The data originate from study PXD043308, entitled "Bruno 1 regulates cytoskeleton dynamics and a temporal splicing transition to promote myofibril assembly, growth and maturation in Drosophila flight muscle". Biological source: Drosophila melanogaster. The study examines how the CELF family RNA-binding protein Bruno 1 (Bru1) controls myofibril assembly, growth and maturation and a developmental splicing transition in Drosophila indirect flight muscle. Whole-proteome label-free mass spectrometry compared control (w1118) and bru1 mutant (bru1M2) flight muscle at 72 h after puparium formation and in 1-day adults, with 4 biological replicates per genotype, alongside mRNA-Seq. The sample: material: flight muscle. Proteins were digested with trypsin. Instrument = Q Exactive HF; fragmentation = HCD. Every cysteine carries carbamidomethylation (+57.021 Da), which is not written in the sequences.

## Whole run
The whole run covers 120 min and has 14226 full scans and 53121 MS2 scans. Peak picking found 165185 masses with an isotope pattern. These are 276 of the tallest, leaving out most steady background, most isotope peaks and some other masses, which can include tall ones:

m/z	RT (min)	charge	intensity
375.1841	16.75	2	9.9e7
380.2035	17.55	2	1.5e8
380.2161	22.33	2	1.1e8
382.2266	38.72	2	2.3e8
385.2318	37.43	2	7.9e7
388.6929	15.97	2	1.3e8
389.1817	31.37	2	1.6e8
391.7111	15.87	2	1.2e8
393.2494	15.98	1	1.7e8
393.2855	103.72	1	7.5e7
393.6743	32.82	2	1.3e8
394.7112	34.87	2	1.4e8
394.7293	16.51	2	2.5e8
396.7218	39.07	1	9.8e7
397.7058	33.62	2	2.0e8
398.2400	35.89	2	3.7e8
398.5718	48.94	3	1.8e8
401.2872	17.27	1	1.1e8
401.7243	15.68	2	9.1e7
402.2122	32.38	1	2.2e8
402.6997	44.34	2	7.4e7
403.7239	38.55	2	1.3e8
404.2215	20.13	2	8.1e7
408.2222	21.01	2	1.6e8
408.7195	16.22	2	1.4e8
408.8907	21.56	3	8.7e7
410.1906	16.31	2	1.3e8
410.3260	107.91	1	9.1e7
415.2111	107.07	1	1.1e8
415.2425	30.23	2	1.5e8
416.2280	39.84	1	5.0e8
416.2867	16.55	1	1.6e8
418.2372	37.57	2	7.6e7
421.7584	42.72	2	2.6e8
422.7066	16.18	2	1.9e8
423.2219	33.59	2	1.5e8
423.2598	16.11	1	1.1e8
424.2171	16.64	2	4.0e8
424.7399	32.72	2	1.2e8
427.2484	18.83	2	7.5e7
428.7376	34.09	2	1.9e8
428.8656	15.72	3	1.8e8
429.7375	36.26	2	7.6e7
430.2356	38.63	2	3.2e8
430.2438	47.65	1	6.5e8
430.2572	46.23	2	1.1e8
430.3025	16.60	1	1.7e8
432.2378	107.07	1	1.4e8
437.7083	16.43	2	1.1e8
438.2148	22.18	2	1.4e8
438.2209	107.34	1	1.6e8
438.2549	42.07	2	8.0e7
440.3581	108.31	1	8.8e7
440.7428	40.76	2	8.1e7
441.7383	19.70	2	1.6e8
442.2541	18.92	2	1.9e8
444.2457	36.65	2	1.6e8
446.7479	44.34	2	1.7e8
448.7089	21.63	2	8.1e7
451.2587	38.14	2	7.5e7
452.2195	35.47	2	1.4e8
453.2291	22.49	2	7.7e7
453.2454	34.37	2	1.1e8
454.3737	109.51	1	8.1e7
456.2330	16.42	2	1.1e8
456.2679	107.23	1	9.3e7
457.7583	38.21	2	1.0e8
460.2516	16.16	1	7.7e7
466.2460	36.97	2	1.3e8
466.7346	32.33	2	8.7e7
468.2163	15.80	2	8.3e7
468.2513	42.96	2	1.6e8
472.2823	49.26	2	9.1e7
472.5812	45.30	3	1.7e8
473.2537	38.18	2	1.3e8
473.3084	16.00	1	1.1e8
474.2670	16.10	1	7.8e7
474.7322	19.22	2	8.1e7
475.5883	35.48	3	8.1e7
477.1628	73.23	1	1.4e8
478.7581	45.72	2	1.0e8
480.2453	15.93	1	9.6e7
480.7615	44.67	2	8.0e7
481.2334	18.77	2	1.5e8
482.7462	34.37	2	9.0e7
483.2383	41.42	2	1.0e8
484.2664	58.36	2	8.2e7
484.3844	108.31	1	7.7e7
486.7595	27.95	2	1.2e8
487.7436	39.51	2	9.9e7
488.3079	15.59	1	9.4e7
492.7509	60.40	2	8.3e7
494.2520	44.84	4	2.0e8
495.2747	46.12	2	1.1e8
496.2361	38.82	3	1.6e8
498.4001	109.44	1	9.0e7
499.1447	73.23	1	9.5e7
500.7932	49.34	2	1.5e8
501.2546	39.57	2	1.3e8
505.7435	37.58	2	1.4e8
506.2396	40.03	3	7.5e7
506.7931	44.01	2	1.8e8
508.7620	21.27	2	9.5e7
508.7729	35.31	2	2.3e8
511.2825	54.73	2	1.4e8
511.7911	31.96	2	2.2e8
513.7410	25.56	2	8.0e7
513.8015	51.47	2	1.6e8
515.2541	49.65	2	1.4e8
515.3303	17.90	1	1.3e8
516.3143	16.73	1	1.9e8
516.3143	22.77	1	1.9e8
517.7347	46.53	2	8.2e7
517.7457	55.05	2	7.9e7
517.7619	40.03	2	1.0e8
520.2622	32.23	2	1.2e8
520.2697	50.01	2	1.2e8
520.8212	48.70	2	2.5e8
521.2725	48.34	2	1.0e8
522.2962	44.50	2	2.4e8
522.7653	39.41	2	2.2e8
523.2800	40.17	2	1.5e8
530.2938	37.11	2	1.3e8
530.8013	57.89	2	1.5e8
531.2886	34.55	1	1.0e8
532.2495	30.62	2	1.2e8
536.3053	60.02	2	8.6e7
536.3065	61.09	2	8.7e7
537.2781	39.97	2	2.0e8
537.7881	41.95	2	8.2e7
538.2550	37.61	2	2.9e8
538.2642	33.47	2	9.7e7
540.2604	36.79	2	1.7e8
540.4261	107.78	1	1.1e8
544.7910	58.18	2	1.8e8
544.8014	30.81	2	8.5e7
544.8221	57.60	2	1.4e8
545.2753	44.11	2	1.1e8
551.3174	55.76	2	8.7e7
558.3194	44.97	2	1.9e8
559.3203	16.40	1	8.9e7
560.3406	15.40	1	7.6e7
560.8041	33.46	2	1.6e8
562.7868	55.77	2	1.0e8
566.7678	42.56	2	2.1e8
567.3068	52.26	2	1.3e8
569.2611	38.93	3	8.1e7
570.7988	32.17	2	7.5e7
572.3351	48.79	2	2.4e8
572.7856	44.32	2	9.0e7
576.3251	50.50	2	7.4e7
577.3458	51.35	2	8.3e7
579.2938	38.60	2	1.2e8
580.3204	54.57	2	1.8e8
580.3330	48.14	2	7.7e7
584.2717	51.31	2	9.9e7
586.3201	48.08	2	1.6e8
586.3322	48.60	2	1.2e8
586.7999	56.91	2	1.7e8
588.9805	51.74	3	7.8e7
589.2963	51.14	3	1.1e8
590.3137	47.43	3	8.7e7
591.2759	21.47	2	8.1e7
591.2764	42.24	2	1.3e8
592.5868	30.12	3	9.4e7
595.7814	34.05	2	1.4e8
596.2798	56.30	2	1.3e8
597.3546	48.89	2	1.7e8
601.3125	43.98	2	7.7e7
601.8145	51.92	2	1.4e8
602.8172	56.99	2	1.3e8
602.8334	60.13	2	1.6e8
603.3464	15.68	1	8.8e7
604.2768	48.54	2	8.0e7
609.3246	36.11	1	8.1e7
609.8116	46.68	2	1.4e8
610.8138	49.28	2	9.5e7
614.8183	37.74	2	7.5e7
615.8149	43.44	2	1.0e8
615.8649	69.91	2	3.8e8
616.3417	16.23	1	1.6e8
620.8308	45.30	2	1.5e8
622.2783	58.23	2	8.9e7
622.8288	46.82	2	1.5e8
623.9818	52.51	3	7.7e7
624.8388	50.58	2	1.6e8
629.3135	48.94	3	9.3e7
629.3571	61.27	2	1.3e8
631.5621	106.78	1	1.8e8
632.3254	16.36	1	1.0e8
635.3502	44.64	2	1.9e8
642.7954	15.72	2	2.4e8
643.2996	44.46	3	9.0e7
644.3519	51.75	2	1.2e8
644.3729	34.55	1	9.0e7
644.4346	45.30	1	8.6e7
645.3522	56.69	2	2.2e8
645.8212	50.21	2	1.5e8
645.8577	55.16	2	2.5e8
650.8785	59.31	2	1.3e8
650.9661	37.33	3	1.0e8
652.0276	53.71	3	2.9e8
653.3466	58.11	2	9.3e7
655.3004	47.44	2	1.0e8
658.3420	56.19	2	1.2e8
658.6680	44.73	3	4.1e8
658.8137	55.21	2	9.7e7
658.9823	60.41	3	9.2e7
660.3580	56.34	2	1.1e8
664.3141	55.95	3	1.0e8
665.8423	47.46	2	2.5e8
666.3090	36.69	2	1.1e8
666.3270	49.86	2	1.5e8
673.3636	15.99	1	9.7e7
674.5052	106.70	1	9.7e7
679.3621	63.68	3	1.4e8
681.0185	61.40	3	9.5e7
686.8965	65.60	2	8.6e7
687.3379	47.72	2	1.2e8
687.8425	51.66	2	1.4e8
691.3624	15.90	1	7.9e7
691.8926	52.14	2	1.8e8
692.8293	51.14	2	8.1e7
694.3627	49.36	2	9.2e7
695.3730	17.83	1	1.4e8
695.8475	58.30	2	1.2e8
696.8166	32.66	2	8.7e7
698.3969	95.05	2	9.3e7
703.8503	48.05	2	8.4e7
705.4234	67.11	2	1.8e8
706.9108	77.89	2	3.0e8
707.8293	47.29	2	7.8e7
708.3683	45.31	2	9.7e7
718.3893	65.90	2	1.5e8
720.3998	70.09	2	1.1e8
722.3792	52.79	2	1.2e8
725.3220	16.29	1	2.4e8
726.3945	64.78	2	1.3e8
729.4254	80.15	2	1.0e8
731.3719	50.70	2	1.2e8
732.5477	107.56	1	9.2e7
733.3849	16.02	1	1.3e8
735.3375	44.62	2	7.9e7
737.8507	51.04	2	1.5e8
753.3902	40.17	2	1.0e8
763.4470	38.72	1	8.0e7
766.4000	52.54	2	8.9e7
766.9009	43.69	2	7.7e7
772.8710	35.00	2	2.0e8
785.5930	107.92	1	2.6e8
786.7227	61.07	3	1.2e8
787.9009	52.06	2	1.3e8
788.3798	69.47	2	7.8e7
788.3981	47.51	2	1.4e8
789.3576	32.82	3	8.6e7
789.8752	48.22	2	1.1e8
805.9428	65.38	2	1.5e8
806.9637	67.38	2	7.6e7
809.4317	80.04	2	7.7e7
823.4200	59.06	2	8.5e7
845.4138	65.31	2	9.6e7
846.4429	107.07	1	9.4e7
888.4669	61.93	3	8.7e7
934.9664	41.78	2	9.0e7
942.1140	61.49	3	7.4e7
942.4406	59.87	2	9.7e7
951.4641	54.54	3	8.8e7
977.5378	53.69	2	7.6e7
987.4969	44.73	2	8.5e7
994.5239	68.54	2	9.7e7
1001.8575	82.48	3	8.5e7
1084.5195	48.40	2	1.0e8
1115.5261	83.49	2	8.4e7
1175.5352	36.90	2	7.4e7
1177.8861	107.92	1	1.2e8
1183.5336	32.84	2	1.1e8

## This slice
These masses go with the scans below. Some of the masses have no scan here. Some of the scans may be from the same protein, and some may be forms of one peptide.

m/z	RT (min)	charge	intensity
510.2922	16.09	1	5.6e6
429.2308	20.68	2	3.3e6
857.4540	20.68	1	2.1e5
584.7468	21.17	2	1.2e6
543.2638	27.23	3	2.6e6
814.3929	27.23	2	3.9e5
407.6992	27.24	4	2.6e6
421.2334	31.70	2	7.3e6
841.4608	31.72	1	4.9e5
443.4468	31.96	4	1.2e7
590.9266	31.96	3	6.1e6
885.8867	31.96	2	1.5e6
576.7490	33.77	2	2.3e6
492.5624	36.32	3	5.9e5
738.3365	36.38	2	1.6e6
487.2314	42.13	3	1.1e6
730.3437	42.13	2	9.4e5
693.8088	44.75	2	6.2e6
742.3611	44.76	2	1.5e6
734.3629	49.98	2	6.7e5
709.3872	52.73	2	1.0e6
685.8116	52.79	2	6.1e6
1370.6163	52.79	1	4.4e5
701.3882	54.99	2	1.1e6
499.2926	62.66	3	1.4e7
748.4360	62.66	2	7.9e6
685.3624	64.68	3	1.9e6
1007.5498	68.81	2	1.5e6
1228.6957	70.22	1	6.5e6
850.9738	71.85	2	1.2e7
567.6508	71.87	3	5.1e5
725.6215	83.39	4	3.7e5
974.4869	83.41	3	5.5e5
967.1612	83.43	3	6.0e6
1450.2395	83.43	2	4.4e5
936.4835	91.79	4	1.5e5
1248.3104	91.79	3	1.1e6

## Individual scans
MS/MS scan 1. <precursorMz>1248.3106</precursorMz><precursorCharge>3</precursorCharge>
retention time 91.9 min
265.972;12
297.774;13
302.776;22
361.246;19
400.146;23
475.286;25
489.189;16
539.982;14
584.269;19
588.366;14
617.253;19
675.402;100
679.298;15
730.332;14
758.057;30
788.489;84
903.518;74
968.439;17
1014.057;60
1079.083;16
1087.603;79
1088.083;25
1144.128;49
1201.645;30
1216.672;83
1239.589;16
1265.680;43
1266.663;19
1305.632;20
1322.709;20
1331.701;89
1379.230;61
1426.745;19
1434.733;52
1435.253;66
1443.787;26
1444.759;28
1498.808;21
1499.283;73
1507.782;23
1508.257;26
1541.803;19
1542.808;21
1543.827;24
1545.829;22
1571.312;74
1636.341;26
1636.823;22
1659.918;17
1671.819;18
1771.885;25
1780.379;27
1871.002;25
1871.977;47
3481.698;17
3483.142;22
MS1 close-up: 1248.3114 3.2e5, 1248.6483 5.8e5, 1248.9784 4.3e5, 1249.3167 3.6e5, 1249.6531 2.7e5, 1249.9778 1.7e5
ID: AIGSGSEGAQQNLQDLFRPDLTLDEAIDISLNTLK (firm)
From: Proteasome subunit alpha type-5 (Prosalpha5, Q95083)
Matched peaks:
361.246: y_3 +TLK
475.286: y_4 +N
588.366: y_5 +L
675.402: y_6 +S
788.489: y_7 +I
903.518: y_8 +D
1216.672: y_11 +EAI
1331.701: y_12 +D
1545.829: y_14 +TL
1871.002: y_17 +PDL
1014.057: y_18(2+) +R
1087.603: y_19(2+) +F
1144.128: y_20(2+) +L
1201.645: y_21(2+) +D
1265.680: y_22(2+) +Q
1379.230: y_24(2+) +NL
1542.808: y_27(2+) +AQQ
1571.312: y_28(2+) +G
730.332: b_9
1079.083: y_19-NH3(2+)
1434.733: y_25-NH3(2+)
1498.808: y_26-NH3(2+)
584.269: b_7-H2O
968.439: b_11-H2O

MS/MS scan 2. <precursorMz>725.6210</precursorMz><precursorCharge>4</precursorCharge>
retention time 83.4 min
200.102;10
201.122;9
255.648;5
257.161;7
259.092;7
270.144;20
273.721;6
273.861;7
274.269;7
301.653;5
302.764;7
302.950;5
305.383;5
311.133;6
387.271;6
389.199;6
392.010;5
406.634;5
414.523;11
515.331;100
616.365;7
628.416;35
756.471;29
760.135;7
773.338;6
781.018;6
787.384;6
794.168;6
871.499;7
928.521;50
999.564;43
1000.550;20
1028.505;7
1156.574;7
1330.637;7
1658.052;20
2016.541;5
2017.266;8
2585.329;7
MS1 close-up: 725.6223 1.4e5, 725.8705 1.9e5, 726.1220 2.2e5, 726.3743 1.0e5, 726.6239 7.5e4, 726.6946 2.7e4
ID: STVTGVEMFHQILEEAQAGDQLGALVR (good)
From: Elongation factor Tu (mEFTu1, A1Z9E3)
Matched peaks:
387.271: y_3 +LVR
515.331: y_5 +GA
628.416: y_6 +L
756.471: y_7 +Q
871.499: y_8 +D
928.521: y_9 +G
999.564: y_10 +A
389.199: b_4
1330.637: b_12
257.161: y_2-NH3
270.144: b_3-H2O
200.102: AQ internal
201.122: TV internal
259.092: EE internal

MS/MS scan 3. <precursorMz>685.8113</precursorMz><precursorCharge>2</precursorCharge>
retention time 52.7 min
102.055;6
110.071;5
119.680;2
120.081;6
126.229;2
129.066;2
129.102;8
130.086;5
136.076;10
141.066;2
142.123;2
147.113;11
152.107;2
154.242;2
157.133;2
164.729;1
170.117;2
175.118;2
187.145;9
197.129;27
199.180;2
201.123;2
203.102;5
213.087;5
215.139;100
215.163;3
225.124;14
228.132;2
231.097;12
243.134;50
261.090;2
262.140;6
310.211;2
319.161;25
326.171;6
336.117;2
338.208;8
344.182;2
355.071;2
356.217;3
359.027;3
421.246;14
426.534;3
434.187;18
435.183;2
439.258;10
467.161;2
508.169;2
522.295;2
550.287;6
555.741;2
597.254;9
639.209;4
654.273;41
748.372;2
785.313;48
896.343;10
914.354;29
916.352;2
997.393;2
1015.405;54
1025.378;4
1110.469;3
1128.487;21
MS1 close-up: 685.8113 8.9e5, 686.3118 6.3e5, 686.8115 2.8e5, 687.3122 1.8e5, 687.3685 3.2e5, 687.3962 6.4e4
ID: ELLTEMGYDGDK (firm)
From: Elongation factor Tu (mEFTu1, A1Z9E3)
Matched peaks:
147.113: y_1 +K
262.140: y_2 +D
319.161: y_3 +G
434.187: y_4 +D
597.254: y_5 +Y
654.273: y_6 +G
785.313: y_7 +M
914.354: y_8 +E
1015.405: y_9 +T
1128.487: y_10 +L
243.134: b_2 +EL
356.217: b_3 +L
129.102: y_1-H2O
130.086: y_1-NH3
896.343: y_8-H2O
997.393: y_9-H2O
1110.469: y_10-H2O
555.741: y_10-H2O(2+)
225.124: b_2-H2O
338.208: b_3-H2O
439.258: b_4-H2O
102.055: a_1
215.139: a_2
203.102: TE-CO internal
213.087: TE-H2O internal
231.097: TE internal
261.090: EM internal
326.171: LTE-H2O internal
336.117: GYD internal
344.182: LTE internal
467.161: MGYD internal
136.076: imm(Y)

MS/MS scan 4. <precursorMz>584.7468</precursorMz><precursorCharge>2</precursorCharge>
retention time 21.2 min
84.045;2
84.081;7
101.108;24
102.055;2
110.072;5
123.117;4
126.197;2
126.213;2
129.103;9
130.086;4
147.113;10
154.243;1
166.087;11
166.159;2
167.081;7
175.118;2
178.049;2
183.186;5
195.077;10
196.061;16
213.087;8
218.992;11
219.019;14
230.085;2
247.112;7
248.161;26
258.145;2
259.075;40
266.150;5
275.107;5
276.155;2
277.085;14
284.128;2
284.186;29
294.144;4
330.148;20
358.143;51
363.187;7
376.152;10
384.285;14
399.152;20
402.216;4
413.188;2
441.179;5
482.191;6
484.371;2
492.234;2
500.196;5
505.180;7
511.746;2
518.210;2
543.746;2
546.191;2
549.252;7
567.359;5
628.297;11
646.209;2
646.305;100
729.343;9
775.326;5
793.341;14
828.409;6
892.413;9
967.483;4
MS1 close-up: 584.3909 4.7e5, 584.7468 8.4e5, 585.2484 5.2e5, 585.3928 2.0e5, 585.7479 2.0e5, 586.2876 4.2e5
ID: EM(+15.99)VM(+15.99)PGEDTK (firm)
From: Elongation factor Tu (mEFTu1, A1Z9E3)
Matched peaks:
147.113: y_1 +K
248.161: y_2 +T
363.187: y_3 +D
492.234: y_4 +E
549.252: y_5 +G
646.305: y_6 +P
793.341: y_7 +M(+15.99)
892.413: y_8 +V
277.085: b_2 +EM(+15.99)
376.152: b_3 +V
129.103: y_1-H2O
130.086: y_1-NH3
628.297: y_6-H2O
729.343: y_7-CH4SO
775.326: y_7-H2O
828.409: y_8-CH4SO
213.087: b_2-CH4SO
259.075: b_2-H2O
358.143: b_3-H2O
505.180: b_4-H2O
102.055: a_1
247.112: M(+15.99)V internal
399.152: PGED internal
500.196: PGEDT internal
84.045: imm(E-H2O)
84.081: imm(K-NH3)
101.108: imm(K)

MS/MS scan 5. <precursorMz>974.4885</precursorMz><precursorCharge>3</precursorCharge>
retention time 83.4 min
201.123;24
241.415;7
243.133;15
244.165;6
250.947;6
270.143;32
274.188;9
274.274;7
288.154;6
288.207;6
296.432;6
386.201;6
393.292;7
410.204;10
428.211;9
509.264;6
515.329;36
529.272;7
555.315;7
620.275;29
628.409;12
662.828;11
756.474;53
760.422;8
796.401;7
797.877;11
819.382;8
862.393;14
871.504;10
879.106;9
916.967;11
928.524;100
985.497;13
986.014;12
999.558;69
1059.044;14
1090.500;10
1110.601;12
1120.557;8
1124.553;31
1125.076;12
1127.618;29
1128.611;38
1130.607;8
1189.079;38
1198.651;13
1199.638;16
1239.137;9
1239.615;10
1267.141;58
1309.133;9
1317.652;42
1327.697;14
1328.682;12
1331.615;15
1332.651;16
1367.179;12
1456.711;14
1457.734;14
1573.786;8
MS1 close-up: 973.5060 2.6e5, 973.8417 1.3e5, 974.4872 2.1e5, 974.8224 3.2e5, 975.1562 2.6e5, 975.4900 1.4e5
Against scan 2, the neutral mass is about 21.99 Da heavier. Shared peaks include scan 2's y_5, y_6, y_7, y_8, y_9 and y_10.
ID: STVTGVEMFHQILEEAQAGDQLGALVR, carrying a sodium ion in place of a proton (+21.982 Da) at an undetermined site (good)
From: Elongation factor Tu (mEFTu1, A1Z9E3)
Matched peaks:
274.188: y_2 +VR
515.329: y_5 +GAL
628.409: y_6 +L
756.474: y_7 +Q
871.504: y_8 +D
928.524: y_9 +G
999.558: y_10 +A
1127.618: y_11 +Q
1198.651: y_12 +A
1327.697: y_13 +E
796.401: y_15(2+) +LE(+21.98)
916.967: y_17(2+) +QI
985.497: y_18(2+) +H
1059.044: y_19(2+) +F
1124.553: y_20(2+) +M
1189.079: y_21(2+) +E
1267.141: y_23(2+) +GV
1317.652: y_24(2+) +T
1367.179: y_25(2+) +V
288.154: b_3 +STV
797.877: b_14(2+)
862.393: b_15(2+) +E
1110.601: y_11-NH3
555.315: y_11-H2O(2+)
1573.786: y_15-H2O
1309.133: y_24-NH3(2+)
270.143: b_3-H2O
428.211: b_5-H2O
201.123: TV internal
1128.611: y_11 M+1

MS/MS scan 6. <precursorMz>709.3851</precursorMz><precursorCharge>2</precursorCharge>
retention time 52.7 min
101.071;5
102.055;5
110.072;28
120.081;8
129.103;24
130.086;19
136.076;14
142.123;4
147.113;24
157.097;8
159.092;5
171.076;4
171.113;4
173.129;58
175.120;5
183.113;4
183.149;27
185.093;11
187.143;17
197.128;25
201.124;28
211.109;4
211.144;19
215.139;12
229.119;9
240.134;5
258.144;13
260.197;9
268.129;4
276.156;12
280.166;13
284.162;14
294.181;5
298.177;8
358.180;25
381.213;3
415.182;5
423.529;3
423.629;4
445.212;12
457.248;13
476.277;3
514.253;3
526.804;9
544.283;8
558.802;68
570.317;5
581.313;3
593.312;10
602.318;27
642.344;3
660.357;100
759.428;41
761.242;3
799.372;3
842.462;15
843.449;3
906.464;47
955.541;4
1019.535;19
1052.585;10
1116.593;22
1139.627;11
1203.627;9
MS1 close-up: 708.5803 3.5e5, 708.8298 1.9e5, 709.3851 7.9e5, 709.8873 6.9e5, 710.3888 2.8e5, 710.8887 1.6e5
ID: ITSPLM(+15.99)VPSTVEK (firm)
From: Proteasome subunit alpha type-5 (Prosalpha5, Q95083)
Matched peaks:
147.113: y_1 +K
276.156: y_2 +E
476.277: y_4 +TV
660.357: y_6 +PS
759.428: y_7 +V
906.464: y_8 +M(+15.99)
1019.535: y_9 +L
1116.593: y_10 +P
558.802: y_10(2+)
1203.627: y_11 +S
602.318: y_11(2+)
215.139: b_2 +IT
129.103: y_1-H2O
130.086: y_1-NH3
258.144: y_2-H2O
642.344: y_6-H2O
842.462: y_8-CH4SO
955.541: y_9-CH4SO
526.804: y_10-CH4SO(2+)
1139.627: y_11-CH4SO
570.317: y_11-CH4SO(2+)
593.312: y_11-H2O(2+)
197.128: b_2-H2O
284.162: b_3-H2O
381.213: b_4-H2O
187.143: a_2
157.097: SP-CO internal
173.129: TV-CO internal
183.113: TV-H2O internal
183.149: PL-CO internal
185.093: SP internal
201.124: TV internal
211.109: VE-H2O internal
211.144: PL internal
229.119: VE internal
280.166: SPL-H2O internal
298.177: SPL internal
358.180: PLM(+15.99) internal
445.212: SPLM(+15.99) internal
457.248: PLM(+15.99)V internal
514.253: PSTVE internal
102.055: imm(E)

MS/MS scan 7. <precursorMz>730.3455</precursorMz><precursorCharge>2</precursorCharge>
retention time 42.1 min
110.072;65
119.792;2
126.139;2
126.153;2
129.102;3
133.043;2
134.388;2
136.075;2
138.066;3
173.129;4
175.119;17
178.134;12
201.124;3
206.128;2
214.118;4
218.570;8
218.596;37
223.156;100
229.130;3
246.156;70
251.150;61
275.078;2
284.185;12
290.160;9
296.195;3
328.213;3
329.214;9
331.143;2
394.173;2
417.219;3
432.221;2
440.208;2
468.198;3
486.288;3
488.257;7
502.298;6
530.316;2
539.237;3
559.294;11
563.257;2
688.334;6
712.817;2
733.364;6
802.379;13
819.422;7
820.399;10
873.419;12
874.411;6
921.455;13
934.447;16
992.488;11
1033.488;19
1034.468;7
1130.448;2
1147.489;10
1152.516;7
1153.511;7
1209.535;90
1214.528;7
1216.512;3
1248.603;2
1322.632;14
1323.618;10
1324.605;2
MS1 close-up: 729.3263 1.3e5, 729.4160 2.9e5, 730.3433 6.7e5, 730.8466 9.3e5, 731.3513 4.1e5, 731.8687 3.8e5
ID: HIGCATSGLMADAR (firm)
From: Proteasome subunit alpha type-5 (Prosalpha5, Q95083)
Matched peaks:
175.119: y_1 +R
246.156: y_2 +A
432.221: y_4 +AD
563.257: y_5 +M
733.364: y_7 +GL
820.399: y_8 +S
921.455: y_9 +T
992.488: y_10 +A
1152.516: y_11 +C
1209.535: y_12 +G
1322.632: y_13 +I
251.150: b_2 +HI
468.198: b_4 +GC
539.237: b_5 +A
1214.528: b_12
229.130: y_2-NH3
802.379: y_8-H2O
290.160: b_3-H2O
440.208: b_9-H2O(2+)
223.156: a_2
331.143: IGC internal
110.072: imm(H)
133.043: imm(C(cam))
1153.511: y_11 M+1

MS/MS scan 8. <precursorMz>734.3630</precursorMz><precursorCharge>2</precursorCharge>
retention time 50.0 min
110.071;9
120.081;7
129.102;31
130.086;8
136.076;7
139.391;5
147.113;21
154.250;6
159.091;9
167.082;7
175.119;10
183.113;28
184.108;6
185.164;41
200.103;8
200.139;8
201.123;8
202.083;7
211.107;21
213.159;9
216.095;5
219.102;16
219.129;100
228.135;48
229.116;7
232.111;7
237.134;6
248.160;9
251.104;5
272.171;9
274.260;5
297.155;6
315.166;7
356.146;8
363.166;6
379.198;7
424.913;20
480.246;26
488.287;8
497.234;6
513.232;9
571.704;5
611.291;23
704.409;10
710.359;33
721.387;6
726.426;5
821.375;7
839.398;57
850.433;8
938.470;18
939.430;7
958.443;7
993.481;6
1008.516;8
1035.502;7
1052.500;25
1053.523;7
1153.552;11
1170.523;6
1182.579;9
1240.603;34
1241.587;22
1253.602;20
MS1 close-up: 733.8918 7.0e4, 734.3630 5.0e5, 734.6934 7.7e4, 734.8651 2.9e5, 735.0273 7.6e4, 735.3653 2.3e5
ID: LNSTNVEVMTMTK (firm)
From: Proteasome subunit alpha type-5 (Prosalpha5, Q95083)
Matched peaks:
147.113: y_1 +K
248.160: y_2 +T
379.198: y_3 +M
480.246: y_4 +T
611.291: y_5 +M
710.359: y_6 +V
839.398: y_7 +E
938.470: y_8 +V
1052.500: y_9 +N
1153.552: y_10 +T
1240.603: y_11 +S
228.135: b_2 +LN
315.166: b_3 +S
129.102: y_1-H2O
130.086: y_1-NH3
821.375: y_7-H2O
1035.502: y_9-NH3
211.107: b_2-NH3
297.155: b_3-H2O
513.232: b_5-NH3
200.139: a_2
201.123: VE-CO internal
202.083: NS internal
229.116: VE internal

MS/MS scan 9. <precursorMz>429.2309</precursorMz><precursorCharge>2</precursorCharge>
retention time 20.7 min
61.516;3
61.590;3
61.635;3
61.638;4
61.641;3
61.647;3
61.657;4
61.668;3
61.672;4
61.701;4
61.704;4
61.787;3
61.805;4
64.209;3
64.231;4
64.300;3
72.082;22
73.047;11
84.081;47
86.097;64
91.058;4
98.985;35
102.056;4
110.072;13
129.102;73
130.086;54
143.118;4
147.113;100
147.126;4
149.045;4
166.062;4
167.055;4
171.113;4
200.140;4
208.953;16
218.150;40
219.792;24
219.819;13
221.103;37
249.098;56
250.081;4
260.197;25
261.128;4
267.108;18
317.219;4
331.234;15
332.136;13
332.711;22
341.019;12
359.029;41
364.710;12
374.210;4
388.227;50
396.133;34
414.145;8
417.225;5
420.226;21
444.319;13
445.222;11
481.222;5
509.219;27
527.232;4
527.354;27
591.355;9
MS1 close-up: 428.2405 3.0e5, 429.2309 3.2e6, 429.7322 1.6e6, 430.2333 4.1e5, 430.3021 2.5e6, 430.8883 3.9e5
ID: EHM(+15.99)LLAK (firm)
From: Elongation factor Tu (mEFTu1, A1Z9E3)
Matched peaks:
147.113: y_1 +K
218.150: y_2 +A
331.234: y_3 +L
444.319: y_4 +L
591.355: y_5 +M(+15.99)
364.710: y_6(2+) +H
267.108: b_2 +EH
414.145: b_3 +M(+15.99)
527.232: b_4 +L
129.102: y_1-H2O
130.086: y_1-NH3
200.140: y_2-H2O
527.354: y_5-CH4SO
332.711: y_6-CH4SO(2+)
249.098: b_2-H2O
396.133: b_3-H2O
509.219: b_4-H2O
102.056: a_1
420.226: prec-H2O(2+)
261.128: M(+15.99)L internal
374.210: M(+15.99)LL internal
84.081: imm(K-NH3)
86.097: imm(L/I)
110.072: imm(H)

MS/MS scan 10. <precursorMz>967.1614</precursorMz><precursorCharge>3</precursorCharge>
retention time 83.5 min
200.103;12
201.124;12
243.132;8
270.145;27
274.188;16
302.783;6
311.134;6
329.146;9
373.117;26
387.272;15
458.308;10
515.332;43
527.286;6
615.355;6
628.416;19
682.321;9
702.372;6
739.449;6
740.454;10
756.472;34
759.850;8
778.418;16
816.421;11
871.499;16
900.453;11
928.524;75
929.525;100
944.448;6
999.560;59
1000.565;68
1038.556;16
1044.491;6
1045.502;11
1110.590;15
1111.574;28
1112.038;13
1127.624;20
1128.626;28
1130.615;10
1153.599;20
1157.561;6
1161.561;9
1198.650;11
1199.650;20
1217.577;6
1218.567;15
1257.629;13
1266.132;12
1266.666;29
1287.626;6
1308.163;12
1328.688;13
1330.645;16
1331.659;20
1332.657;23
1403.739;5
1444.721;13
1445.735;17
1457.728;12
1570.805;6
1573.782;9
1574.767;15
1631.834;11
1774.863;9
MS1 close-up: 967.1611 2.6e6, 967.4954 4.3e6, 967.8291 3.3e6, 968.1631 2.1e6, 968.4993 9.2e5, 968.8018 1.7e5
Same neutral mass as scan 2, at another charge and at about the same time. Shared peaks include that scan's b_12, y_3, y_5, y_6, y_7, y_8, y_9 and y_10.
ID: STVTGVEMFHQILEEAQAGDQLGALVR (firm)
From: Elongation factor Tu (mEFTu1, A1Z9E3)
Matched peaks:
274.188: y_2 +VR
387.272: y_3 +L
458.308: y_4 +A
515.332: y_5 +G
628.416: y_6 +L
756.472: y_7 +Q
871.499: y_8 +D
928.524: y_9 +G
999.560: y_10 +A
1127.624: y_11 +Q
1198.650: y_12 +A
1217.577: b_11
1330.645: b_12 +I
739.449: y_7-NH3
1110.590: y_11-NH3
270.145: b_3-H2O
527.286: b_6-H2O
311.134: EAQ-H2O internal
329.146: EAQ internal
1000.565: y_10 M+1
1331.659: b_12 M+1
1332.657: b_12 M+2

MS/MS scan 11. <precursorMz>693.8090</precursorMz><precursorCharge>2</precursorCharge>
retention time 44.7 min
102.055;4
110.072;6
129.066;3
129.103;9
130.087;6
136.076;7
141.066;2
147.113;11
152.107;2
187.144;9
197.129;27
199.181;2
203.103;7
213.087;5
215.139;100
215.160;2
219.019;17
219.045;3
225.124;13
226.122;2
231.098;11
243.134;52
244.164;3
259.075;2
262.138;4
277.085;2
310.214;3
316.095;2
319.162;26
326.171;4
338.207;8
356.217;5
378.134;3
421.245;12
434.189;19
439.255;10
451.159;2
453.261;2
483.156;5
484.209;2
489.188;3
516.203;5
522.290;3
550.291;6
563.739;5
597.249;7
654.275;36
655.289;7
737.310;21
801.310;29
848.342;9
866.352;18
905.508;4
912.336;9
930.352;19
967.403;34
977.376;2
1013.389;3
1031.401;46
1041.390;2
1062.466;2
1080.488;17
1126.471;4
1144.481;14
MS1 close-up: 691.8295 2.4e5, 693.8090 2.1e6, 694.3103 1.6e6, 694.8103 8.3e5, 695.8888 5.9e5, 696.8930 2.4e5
Compared with scan 3, this peptide measures about 16.00 Da heavier. The peaks in common include that scan's b_2, b_3, y_1, y_2, y_3, y_4, y_5 and y_6. Moved by the same mass: that scan's y_7 to 801.310, y_8 to 930.352, y_9 to 1031.401, y_10 to 1144.481.
ID: ELLTEM(+15.99)GYDGDK (firm)
From: Elongation factor Tu (mEFTu1, A1Z9E3)
Matched peaks:
147.113: y_1 +K
262.138: y_2 +D
319.162: y_3 +G
434.189: y_4 +D
597.249: y_5 +Y
654.275: y_6 +G
801.310: y_7 +M(+15.99)
930.352: y_8 +E
1031.401: y_9 +T
516.203: y_9(2+)
1144.481: y_10 +L
243.134: b_2 +EL
356.217: b_3 +L
129.103: y_1-H2O
130.087: y_1-NH3
737.310: y_7-CH4SO
866.352: y_8-CH4SO
912.336: y_8-H2O
967.403: y_9-CH4SO
1013.389: y_9-H2O
1080.488: y_10-CH4SO
1126.471: y_10-H2O
563.739: y_10-H2O(2+)
225.124: b_2-H2O
338.207: b_3-H2O
439.255: b_4-H2O
102.055: a_1
215.139: a_2
203.103: TE-CO internal
213.087: TE-H2O internal
231.098: TE internal
259.075: EM(+15.99)-H2O internal
277.085: EM(+15.99) internal
378.134: TEM(+15.99) internal
483.156: M(+15.99)GYD internal
136.076: imm(Y)

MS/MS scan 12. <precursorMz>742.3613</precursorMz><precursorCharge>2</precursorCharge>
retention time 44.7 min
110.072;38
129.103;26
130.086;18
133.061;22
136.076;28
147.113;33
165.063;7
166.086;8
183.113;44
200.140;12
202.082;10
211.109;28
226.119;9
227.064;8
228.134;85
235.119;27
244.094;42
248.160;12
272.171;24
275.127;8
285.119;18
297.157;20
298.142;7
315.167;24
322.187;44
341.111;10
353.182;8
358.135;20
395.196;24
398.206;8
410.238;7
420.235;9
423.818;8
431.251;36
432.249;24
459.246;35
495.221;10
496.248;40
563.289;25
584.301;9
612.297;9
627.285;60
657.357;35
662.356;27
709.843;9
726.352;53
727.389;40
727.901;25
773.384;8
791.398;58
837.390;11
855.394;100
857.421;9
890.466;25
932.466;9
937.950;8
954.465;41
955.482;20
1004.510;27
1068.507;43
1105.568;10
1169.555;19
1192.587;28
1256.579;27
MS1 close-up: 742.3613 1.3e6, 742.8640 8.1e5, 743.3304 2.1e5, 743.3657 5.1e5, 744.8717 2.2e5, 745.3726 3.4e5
Relative to scan 8, this peptide measures about 16.00 Da heavier. Recurring here: that scan's b_2, b_3, y_1 and y_2. Shifted by that mass: scan 8's y_3 to 395.196, y_4 to 496.248, y_5 to 627.285, y_6 to 726.352, y_7 to 855.394.
ID: LNSTNVEVMTM(+15.99)TK (firm)
From: Proteasome subunit alpha type-5 (Prosalpha5, Q95083)
Matched peaks:
147.113: y_1 +K
248.160: y_2 +T
395.196: y_3 +M(+15.99)
496.248: y_4 +T
627.285: y_5 +M
726.352: y_6 +V
855.394: y_7 +E
954.465: y_8 +V
1068.507: y_9 +N
1169.555: y_10 +T
1256.579: y_11 +S
228.134: b_2 +LN
315.167: b_3 +S
129.103: y_1-H2O
130.086: y_1-NH3
432.249: y_4-CH4SO
563.289: y_5-CH4SO
662.356: y_6-CH4SO
791.398: y_7-CH4SO
837.390: y_7-H2O
890.466: y_8-CH4SO
1004.510: y_9-CH4SO
1192.587: y_11-CH4SO
211.109: b_2-NH3
297.157: b_3-H2O
298.142: b_3-NH3
398.206: b_4-H2O
612.297: b_6-NH3
200.140: a_2
202.082: NS internal

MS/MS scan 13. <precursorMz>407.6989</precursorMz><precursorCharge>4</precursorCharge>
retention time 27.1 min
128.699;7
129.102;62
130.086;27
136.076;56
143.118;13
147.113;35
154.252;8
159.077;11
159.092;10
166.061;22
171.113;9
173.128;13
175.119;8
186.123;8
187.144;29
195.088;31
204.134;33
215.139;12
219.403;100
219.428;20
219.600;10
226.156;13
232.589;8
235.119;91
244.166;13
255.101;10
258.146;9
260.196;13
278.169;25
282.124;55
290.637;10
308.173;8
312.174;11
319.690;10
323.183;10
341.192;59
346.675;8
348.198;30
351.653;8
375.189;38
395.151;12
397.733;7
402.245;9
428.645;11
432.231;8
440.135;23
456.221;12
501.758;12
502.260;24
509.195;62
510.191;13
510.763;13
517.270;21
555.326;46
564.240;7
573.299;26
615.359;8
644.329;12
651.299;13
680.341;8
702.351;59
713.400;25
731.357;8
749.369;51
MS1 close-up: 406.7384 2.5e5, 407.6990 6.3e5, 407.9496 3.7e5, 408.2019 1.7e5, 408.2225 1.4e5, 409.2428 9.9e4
ID: PHCNVGTIGHVDHGK (firm)
From: Elongation factor Tu (mEFTu1, A1Z9E3)
Matched peaks:
147.113: y_1 +K
204.134: y_2 +G
341.192: y_3 +H
456.221: y_4 +D
346.675: y_6(2+) +HV
749.369: y_7 +G
375.189: y_7(2+)
510.763: y_10(2+) +GTI
235.119: b_2 +PH
395.151: b_3 +C
509.195: b_4 +N
255.101: b_4(2+)
129.102: y_1-H2O
130.086: y_1-NH3
186.123: y_2-H2O
323.183: y_3-H2O
731.357: y_7-H2O
501.758: y_10-H2O(2+)
258.146: VGT internal
308.173: IGH internal

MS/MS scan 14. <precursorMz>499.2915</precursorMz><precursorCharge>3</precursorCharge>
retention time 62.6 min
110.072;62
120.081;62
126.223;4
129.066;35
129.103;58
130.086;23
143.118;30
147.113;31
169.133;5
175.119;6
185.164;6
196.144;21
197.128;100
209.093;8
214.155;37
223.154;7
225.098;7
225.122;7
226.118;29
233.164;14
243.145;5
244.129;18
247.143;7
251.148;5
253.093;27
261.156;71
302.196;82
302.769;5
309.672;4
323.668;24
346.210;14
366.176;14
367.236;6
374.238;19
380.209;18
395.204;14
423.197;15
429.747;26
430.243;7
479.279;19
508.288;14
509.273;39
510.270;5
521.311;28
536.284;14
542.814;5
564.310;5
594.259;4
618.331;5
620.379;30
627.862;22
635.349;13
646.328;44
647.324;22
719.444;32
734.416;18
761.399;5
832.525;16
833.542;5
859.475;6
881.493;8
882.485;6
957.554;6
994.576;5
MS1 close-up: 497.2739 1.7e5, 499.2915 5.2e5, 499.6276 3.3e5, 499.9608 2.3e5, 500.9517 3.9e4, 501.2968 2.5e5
ID: QIGIDHIVVFINK (firm)
From: Elongation factor Tu (mEFTu1, A1Z9E3)
Matched peaks:
147.113: y_1 +K
261.156: y_2 +N
374.238: y_3 +I
521.311: y_4 +F
620.379: y_5 +V
719.444: y_6 +V
832.525: y_7 +I
542.814: y_9(2+) +DH
627.862: y_11(2+) +GI
129.103: y_1-H2O
130.086: y_1-NH3
243.145: y_2-H2O
244.129: y_2-NH3
225.122: b_2-NH3
509.273: b_5-H2O
646.328: b_6-H2O
647.324: b_6-NH3
323.668: b_6-H2O(2+)
380.209: b_7-H2O(2+)
859.475: b_8-NH3
429.747: b_8-H2O(2+)
430.243: b_8-NH3(2+)
957.554: b_9-H2O
479.279: b_9-H2O(2+)
214.155: a_2
223.154: HI-CO internal
225.098: DH-CO internal
247.143: VF internal
251.148: HI internal
253.093: DH internal
346.210: VVF internal
366.176: IDH internal
423.197: GIDH internal
110.072: imm(H)
120.081: imm(F)

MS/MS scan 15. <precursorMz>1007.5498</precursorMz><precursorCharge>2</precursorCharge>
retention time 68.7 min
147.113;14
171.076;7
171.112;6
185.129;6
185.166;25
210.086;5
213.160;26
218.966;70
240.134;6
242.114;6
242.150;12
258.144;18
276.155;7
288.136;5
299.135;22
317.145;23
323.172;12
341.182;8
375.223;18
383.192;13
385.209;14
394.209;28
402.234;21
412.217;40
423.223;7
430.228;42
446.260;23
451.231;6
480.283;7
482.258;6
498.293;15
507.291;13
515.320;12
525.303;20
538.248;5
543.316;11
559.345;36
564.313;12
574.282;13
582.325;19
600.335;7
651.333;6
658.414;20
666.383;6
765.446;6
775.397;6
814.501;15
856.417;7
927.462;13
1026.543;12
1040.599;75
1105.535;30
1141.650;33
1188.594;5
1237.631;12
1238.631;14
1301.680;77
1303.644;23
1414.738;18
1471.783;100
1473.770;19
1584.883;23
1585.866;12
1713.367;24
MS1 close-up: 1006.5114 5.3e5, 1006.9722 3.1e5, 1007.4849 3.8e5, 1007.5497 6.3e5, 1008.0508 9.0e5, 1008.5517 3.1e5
ID: LGSTAIGICTPEGVVLAVEK (firm)
From: Proteasome subunit alpha type-5 (Prosalpha5, Q95083)
Matched peaks:
147.113: y_1 +K
276.155: y_2 +E
375.223: y_3 +V
446.260: y_4 +A
559.345: y_5 +L
658.414: y_6 +V
814.501: y_8 +GV
1040.599: y_10 +PE
1141.650: y_11 +T
1301.680: y_12 +C
651.333: y_12(2+)
1471.783: y_14 +GI
1584.883: y_15 +I
171.112: b_2 +LG
258.144: b_3 +S
430.228: b_5 +TA
543.316: b_6 +I
600.335: b_7 +G
240.134: b_3-H2O
341.182: b_4-H2O
412.217: b_5-H2O
525.303: b_6-H2O
582.325: b_7-H2O
402.234: a_5
515.320: a_6
185.129: AI internal
185.166: VL-CO internal
213.160: VL internal
242.150: AIG internal
317.145: GSTA internal
383.192: PEGV internal
385.209: EGVV internal
482.258: PEGVV internal

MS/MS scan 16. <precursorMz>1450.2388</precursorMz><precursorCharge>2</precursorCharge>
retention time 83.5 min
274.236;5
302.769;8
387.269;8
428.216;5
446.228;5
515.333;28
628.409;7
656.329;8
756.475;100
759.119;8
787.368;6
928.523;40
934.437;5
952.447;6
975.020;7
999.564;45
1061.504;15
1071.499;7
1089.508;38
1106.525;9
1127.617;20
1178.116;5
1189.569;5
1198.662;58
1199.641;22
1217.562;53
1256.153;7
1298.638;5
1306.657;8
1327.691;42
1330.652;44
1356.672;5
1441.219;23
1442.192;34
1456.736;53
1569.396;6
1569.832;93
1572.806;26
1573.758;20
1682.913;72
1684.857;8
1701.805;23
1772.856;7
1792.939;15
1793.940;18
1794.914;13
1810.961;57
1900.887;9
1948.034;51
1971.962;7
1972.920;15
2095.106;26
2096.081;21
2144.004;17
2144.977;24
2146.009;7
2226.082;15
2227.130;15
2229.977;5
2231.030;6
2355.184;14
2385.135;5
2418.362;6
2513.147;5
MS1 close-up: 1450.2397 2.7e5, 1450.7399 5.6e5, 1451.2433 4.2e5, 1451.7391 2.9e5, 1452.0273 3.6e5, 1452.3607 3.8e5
Same neutral mass as scan 10, at another charge and at about the same time. The peaks in common include that scan's y_3, y_5, y_6, y_7, y_9, y_10, y_11 and y_12.
ID: STVTGVEMFHQILEEAQAGDQLGALVR (firm)
From: Elongation factor Tu (mEFTu1, A1Z9E3)
Matched peaks:
387.269: y_3 +LVR
515.333: y_5 +GA
628.409: y_6 +L
756.475: y_7 +Q
928.523: y_9 +GD
999.564: y_10 +A
1127.617: y_11 +Q
1198.662: y_12 +A
1327.691: y_13 +E
1456.736: y_14 +E
1569.832: y_15 +L
1682.913: y_16 +I
1810.961: y_17 +Q
1948.034: y_18 +H
2095.106: y_19 +F
2355.184: y_21 +EM
1256.153: y_23(2+) +GV
1306.657: y_24(2+) +T
446.228: b_5
952.447: b_9
1089.508: b_10 +H
1217.562: b_11 +Q
1330.652: b_12 +I
1701.805: b_15 +LEE
1772.856: b_16 +A
1900.887: b_17 +Q
1971.962: b_18 +A
2144.004: b_20 +GD
2385.135: b_22 +QL
1792.939: y_17-H2O
1793.940: y_17-NH3
428.216: b_5-H2O
656.329: b_7-H2O
787.368: b_8-H2O
934.437: b_9-H2O
1071.499: b_10-H2O
1061.504: a_10
1189.569: a_11
1441.219: prec-H2O(2+)

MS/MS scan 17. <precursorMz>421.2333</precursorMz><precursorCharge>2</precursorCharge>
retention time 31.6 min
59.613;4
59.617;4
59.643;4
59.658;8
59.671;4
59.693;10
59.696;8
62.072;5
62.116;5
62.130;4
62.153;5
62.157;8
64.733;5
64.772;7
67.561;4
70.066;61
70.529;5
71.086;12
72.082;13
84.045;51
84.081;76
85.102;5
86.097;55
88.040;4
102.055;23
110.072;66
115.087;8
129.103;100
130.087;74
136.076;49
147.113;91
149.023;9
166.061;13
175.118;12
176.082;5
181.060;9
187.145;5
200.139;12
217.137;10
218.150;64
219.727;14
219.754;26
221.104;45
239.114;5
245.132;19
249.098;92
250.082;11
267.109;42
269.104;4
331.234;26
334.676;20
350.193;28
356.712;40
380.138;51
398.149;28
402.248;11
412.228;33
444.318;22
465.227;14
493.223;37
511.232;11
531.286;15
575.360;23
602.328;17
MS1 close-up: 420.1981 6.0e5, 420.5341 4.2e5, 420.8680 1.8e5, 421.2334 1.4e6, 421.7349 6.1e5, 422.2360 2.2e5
Against scan 9, this peptide measures about 16.00 Da lighter. Recurring here: scan 9's b_2, y_1, y_2, y_3 and y_4. Moved by the same mass, divided by the ion's charge: that scan's b_3 to 398.149, b_4 to 511.232, y_5 to 575.360, y_6(2+) to 356.712.
ID: EHMLLAK (firm)
From: Elongation factor Tu (mEFTu1, A1Z9E3)
Matched peaks:
147.113: y_1 +K
218.150: y_2 +A
331.234: y_3 +L
444.318: y_4 +L
575.360: y_5 +M
356.712: y_6(2+) +H
267.109: b_2 +EH
398.149: b_3 +M
511.232: b_4 +L
129.103: y_1-H2O
130.087: y_1-NH3
200.139: y_2-H2O
249.098: b_2-H2O
380.138: b_3-H2O
493.223: b_4-H2O
102.055: a_1
239.114: a_2
412.228: prec-H2O(2+)
217.137: ML-CO internal
245.132: ML internal
269.104: HM internal
84.045: imm(E-H2O)
84.081: imm(K-NH3)
86.097: imm(L/I)
110.072: imm(H)

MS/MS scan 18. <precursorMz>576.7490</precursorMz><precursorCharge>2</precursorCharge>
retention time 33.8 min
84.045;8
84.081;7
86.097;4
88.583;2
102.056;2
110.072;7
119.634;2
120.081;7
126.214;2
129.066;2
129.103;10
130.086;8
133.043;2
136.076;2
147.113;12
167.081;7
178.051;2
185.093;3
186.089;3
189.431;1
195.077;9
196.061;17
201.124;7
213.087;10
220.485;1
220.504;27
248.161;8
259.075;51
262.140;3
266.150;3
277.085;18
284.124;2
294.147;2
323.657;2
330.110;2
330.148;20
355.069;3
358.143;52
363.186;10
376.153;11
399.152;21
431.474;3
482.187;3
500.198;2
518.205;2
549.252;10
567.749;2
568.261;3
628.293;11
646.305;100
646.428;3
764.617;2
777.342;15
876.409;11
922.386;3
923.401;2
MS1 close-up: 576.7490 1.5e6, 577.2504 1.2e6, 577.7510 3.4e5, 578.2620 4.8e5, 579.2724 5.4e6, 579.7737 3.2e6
Relative to scan 4, the neutral mass is about 16.00 Da lighter. Recurring here: scan 4's b_2, b_3, y_1, y_2, y_3, y_5 and y_6. Moved by the same mass: scan 4's y_7 to 777.342, y_8 to 876.409.
ID: EM(+15.99)VMPGEDTK (firm)
From: Elongation factor Tu (mEFTu1, A1Z9E3)
Matched peaks:
147.113: y_1 +K
248.161: y_2 +T
363.186: y_3 +D
549.252: y_5 +GE
646.305: y_6 +P
323.657: y_6(2+)
777.342: y_7 +M
876.409: y_8 +V
277.085: b_2 +EM(+15.99)
376.153: b_3 +V
129.103: y_1-H2O
130.086: y_1-NH3
628.293: y_6-H2O
213.087: b_2-CH4SO
259.075: b_2-H2O
358.143: b_3-H2O
102.056: a_1
567.749: prec-H2O(2+)
284.124: PGE internal
399.152: PGED internal
500.198: PGEDT internal
84.045: imm(E-H2O)
84.081: imm(K-NH3)

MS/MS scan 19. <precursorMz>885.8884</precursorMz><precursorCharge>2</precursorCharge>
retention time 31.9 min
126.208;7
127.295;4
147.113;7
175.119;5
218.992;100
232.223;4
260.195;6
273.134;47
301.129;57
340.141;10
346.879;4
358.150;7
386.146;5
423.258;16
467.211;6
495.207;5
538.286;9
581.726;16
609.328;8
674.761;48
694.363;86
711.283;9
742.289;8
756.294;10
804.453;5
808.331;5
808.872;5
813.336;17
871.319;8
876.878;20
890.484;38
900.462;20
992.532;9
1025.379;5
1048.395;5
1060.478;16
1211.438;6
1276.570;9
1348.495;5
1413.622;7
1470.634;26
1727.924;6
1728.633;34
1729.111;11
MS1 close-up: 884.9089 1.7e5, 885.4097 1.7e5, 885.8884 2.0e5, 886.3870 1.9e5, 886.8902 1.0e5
ID: HYGHTDCPGHADYIK (firm)
From: Elongation factor Tu (mEFTu1, A1Z9E3)
Matched peaks:
147.113: y_1 +K
260.195: y_2 +I
423.258: y_3 +Y
538.286: y_4 +D
609.328: y_5 +A
900.462: y_8 +PGH
1060.478: y_9 +C
1276.570: y_11 +TD
1413.622: y_12 +H
1470.634: y_13 +G
301.129: b_2 +HY
358.150: b_3 +G
495.207: b_4 +H
711.283: b_6 +TD
871.319: b_7 +C
1025.379: b_9 +PG
581.726: b_10(2+) +H
1348.495: b_12 +AD
674.761: b_12(2+)
756.294: b_13(2+) +Y
340.141: b_3-H2O
273.134: a_2
467.211: a_4
876.878: prec-H2O(2+)

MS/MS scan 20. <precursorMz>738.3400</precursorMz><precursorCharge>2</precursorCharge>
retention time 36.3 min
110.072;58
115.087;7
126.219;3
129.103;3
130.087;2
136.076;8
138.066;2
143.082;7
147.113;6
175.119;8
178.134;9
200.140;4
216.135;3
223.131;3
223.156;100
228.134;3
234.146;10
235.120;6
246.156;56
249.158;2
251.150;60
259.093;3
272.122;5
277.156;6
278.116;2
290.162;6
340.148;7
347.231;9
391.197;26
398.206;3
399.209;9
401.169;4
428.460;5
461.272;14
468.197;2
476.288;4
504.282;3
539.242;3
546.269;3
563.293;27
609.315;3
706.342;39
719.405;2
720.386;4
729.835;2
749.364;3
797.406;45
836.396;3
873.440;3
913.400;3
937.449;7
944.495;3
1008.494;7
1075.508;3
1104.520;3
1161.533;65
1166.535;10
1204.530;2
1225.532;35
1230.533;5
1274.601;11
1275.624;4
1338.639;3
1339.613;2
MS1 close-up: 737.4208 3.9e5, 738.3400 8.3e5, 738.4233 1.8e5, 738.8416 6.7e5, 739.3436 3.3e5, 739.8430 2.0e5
Compared with scan 7, the neutral mass is about 15.99 Da heavier. Shared peaks include scan 7's b_2, b_4, b_5, y_1 and y_2. Shifted by that mass: scan 7's b_12 to 1230.533, y_7 to 749.364, y_8 to 836.396, y_9 to 937.449, y_10 to 1008.494.
ID: HIGCATSGLM(+15.99)ADAR (firm)
From: Proteasome subunit alpha type-5 (Prosalpha5, Q95083)
Matched peaks:
175.119: y_1 +R
246.156: y_2 +A
749.364: y_7
836.396: y_8 +S
937.449: y_9 +T
1008.494: y_10 +A
1225.532: y_12 +GC
1338.639: y_13 +I
251.150: b_2 +HI
468.197: b_4 +GC
539.242: b_5 +A
1230.533: b_12
873.440: y_9-CH4SO
1104.520: y_11-CH4SO
1161.533: y_12-CH4SO
290.162: b_3-H2O
1166.535: b_12-CH4SO
223.156: a_2
706.342: prec-CH4SO(2+)
729.835: prec-NH3(2+)
110.072: imm(H)

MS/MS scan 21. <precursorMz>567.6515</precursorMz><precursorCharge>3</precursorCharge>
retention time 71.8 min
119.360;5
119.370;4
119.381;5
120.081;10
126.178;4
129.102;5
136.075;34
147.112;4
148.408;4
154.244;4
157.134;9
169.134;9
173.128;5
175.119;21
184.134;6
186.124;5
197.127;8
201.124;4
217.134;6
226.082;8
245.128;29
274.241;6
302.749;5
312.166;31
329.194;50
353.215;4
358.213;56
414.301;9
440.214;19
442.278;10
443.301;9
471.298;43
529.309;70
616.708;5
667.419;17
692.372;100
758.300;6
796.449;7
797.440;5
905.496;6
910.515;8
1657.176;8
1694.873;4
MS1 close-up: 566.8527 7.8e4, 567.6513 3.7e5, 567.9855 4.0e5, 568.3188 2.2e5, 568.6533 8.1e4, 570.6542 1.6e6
ID: PFLLPVENVYSIPGR (firm)
From: Elongation factor Tu (mEFTu1, A1Z9E3)
Matched peaks:
175.119: y_1 +R
329.194: y_3 +PG
442.278: y_4 +I
529.309: y_5 +S
692.372: y_6 +Y
245.128: b_2 +PF
358.213: b_3 +L
471.298: b_4 +L
667.419: b_6 +PV
312.166: y_3-NH3
217.134: a_2
443.301: a_4
169.134: PV-CO internal
173.128: SI-CO internal
197.127: PV internal
201.124: SI internal
440.214: PVEN internal
120.081: imm(F)
136.075: imm(Y)

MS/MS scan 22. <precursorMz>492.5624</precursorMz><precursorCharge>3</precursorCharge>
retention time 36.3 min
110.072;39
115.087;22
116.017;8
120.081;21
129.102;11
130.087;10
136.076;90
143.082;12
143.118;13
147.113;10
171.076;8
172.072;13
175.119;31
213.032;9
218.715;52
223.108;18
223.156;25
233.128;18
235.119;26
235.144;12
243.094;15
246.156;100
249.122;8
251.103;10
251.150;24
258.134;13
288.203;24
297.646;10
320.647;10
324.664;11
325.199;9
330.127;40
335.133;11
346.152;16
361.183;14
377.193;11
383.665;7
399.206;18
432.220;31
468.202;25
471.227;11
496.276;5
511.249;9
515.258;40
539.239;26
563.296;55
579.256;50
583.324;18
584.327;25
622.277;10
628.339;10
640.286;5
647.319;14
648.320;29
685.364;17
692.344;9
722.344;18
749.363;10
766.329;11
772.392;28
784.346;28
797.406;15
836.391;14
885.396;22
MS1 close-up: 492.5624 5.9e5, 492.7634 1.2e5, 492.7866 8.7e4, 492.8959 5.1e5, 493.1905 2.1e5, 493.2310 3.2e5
Same neutral mass as scan 20, in a different charge state and at about the same time. Recurring here: that scan's b_2, b_4, b_5, y_1, y_2, y_7 and y_8.
ID: HIGCATSGLM(+15.99)ADAR (firm)
From: Proteasome subunit alpha type-5 (Prosalpha5, Q95083)
Matched peaks:
175.119: y_1 +R
246.156: y_2 +A
361.183: y_3 +D
432.220: y_4 +A
579.256: y_5 +M(+15.99)
692.344: y_6 +L
749.363: y_7 +G
836.391: y_8 +S
251.150: b_2 +HI
468.202: b_4 +GC
539.239: b_5 +A
640.286: b_6 +T
320.647: b_6(2+)
784.346: b_8 +SG
515.258: y_5-CH4SO
628.339: y_6-CH4SO
685.364: y_7-CH4SO
772.392: y_8-CH4SO
622.277: b_6-H2O
766.329: b_8-H2O
383.665: b_8-H2O(2+)
223.156: a_2
471.227: prec-CH4SO(3+)
110.072: imm(H)

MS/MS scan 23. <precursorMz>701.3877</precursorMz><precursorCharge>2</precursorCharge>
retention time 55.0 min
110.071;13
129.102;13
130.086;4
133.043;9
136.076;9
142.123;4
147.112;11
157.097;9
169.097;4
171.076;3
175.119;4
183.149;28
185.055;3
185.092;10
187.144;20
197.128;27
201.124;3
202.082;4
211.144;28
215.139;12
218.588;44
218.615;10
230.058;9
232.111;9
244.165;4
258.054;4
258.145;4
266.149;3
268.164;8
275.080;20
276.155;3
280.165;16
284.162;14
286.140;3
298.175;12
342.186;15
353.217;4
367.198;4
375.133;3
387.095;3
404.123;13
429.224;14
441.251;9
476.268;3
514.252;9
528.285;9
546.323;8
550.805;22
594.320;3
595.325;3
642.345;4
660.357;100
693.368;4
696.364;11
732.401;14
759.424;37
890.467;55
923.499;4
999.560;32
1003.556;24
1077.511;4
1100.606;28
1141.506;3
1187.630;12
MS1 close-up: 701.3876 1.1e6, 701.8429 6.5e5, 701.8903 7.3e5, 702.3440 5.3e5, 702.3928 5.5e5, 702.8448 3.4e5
Relative to scan 6, this peptide measures about 15.99 Da lighter. The peaks in common include that scan's b_2, y_1, y_2, y_4, y_6 and y_7. Shifted by that mass, divided by the ion's charge: that scan's y_8 to 890.467, y_9 to 1003.556, y_10 to 1100.606, y_10(2+) to 550.805, y_11 to 1187.630.
ID: ITSPLMVPSTVEK (firm)
From: Proteasome subunit alpha type-5 (Prosalpha5, Q95083)
Matched peaks:
147.112: y_1 +K
276.155: y_2 +E
476.268: y_4 +TV
660.357: y_6 +PS
759.424: y_7 +V
890.467: y_8 +M
1003.556: y_9 +L
1100.606: y_10 +P
550.805: y_10(2+)
1187.630: y_11 +S
594.320: y_11(2+)
215.139: b_2 +IT
129.102: y_1-H2O
130.086: y_1-NH3
258.145: y_2-H2O
642.345: y_6-H2O
197.128: b_2-H2O
284.162: b_3-H2O
187.144: a_2
157.097: SP-CO internal
183.149: PL-CO internal
185.092: SP internal
201.124: TV internal
211.144: PL internal
280.165: SPL-H2O internal
286.140: TSP internal
298.175: SPL internal
342.186: PLM internal
441.251: PLMV internal
514.252: PSTVE internal
Probably mixed in: CNEPAVWSQLAK, 2+, precursor 701.84. Ions: b_2 275.080, b_3 404.123, y_5 546.323, y_6 732.401, y_9 999.560

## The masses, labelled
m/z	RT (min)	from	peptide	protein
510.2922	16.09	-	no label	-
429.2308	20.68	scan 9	EHM(+15.99)LLAK	mEFTu1
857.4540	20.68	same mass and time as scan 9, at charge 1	EHM(+15.99)LLAK	mEFTu1
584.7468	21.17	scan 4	EM(+15.99)VM(+15.99)PGEDTK	mEFTu1
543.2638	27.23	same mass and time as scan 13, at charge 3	PHCNVGTIGHVDHGK	mEFTu1
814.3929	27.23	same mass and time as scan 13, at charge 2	PHCNVGTIGHVDHGK	mEFTu1
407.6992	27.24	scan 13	PHCNVGTIGHVDHGK	mEFTu1
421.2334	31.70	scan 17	EHMLLAK	mEFTu1
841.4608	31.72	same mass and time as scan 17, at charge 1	EHMLLAK	mEFTu1
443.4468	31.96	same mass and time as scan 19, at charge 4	HYGHTDCPGHADYIK	mEFTu1
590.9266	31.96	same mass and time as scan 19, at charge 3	HYGHTDCPGHADYIK	mEFTu1
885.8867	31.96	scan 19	HYGHTDCPGHADYIK	mEFTu1
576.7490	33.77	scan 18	EM(+15.99)VMPGEDTK	mEFTu1
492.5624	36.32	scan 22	HIGCATSGLM(+15.99)ADAR	Prosalpha5
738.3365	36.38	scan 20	HIGCATSGLM(+15.99)ADAR	Prosalpha5
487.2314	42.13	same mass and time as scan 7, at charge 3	HIGCATSGLMADAR	Prosalpha5
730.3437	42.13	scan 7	HIGCATSGLMADAR	Prosalpha5
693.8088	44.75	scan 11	ELLTEM(+15.99)GYDGDK	mEFTu1
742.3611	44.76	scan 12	LNSTNVEVMTM(+15.99)TK	Prosalpha5
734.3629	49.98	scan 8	LNSTNVEVMTMTK	Prosalpha5
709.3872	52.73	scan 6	ITSPLM(+15.99)VPSTVEK	Prosalpha5
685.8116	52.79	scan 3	ELLTEMGYDGDK	mEFTu1
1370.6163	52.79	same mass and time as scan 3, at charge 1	ELLTEMGYDGDK	mEFTu1
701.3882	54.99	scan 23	ITSPLMVPSTVEK	Prosalpha5
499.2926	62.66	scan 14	QIGIDHIVVFINK	mEFTu1
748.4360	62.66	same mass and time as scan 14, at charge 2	QIGIDHIVVFINK	mEFTu1
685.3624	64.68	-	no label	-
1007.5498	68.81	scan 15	LGSTAIGICTPEGVVLAVEK	Prosalpha5
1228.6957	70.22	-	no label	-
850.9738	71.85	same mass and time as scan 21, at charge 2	PFLLPVENVYSIPGR	mEFTu1
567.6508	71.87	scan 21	PFLLPVENVYSIPGR	mEFTu1
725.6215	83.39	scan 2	STVTGVEMFHQILEEAQAGDQLGALVR	mEFTu1
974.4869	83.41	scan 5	STVTGVEMFHQILEEAQAGDQLGALVR with a sodium ion in place of a proton (+21.982 Da); the site is not settled	mEFTu1
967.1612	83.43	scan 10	STVTGVEMFHQILEEAQAGDQLGALVR	mEFTu1
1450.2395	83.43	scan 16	STVTGVEMFHQILEEAQAGDQLGALVR	mEFTu1
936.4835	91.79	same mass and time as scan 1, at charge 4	AIGSGSEGAQQNLQDLFRPDLTLDEAIDISLNTLK	Prosalpha5
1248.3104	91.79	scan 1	AIGSGSEGAQQNLQDLFRPDLTLDEAIDISLNTLK	Prosalpha5

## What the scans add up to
- Scans 1, 6, 7, 8, 12, 15, 20, 22 and 23: 5 peptides of Proteasome subunit alpha type-5 (Prosalpha5, Q95083). These scans cover residues 33-52, 54-66, 73-86, 171-205 and 212-224 of its 244 residues.
- Scans 2, 3, 4, 5, 9, 10, 11, 13, 14, 16, 17, 18, 19 and 21: 8 peptides of Elongation factor Tu (mEFTu1, A1Z9E3). These scans cover residues 81-95, 146-160, 188-207, 225-236, 281-295, 325-351 and 419-428 of its 489 residues.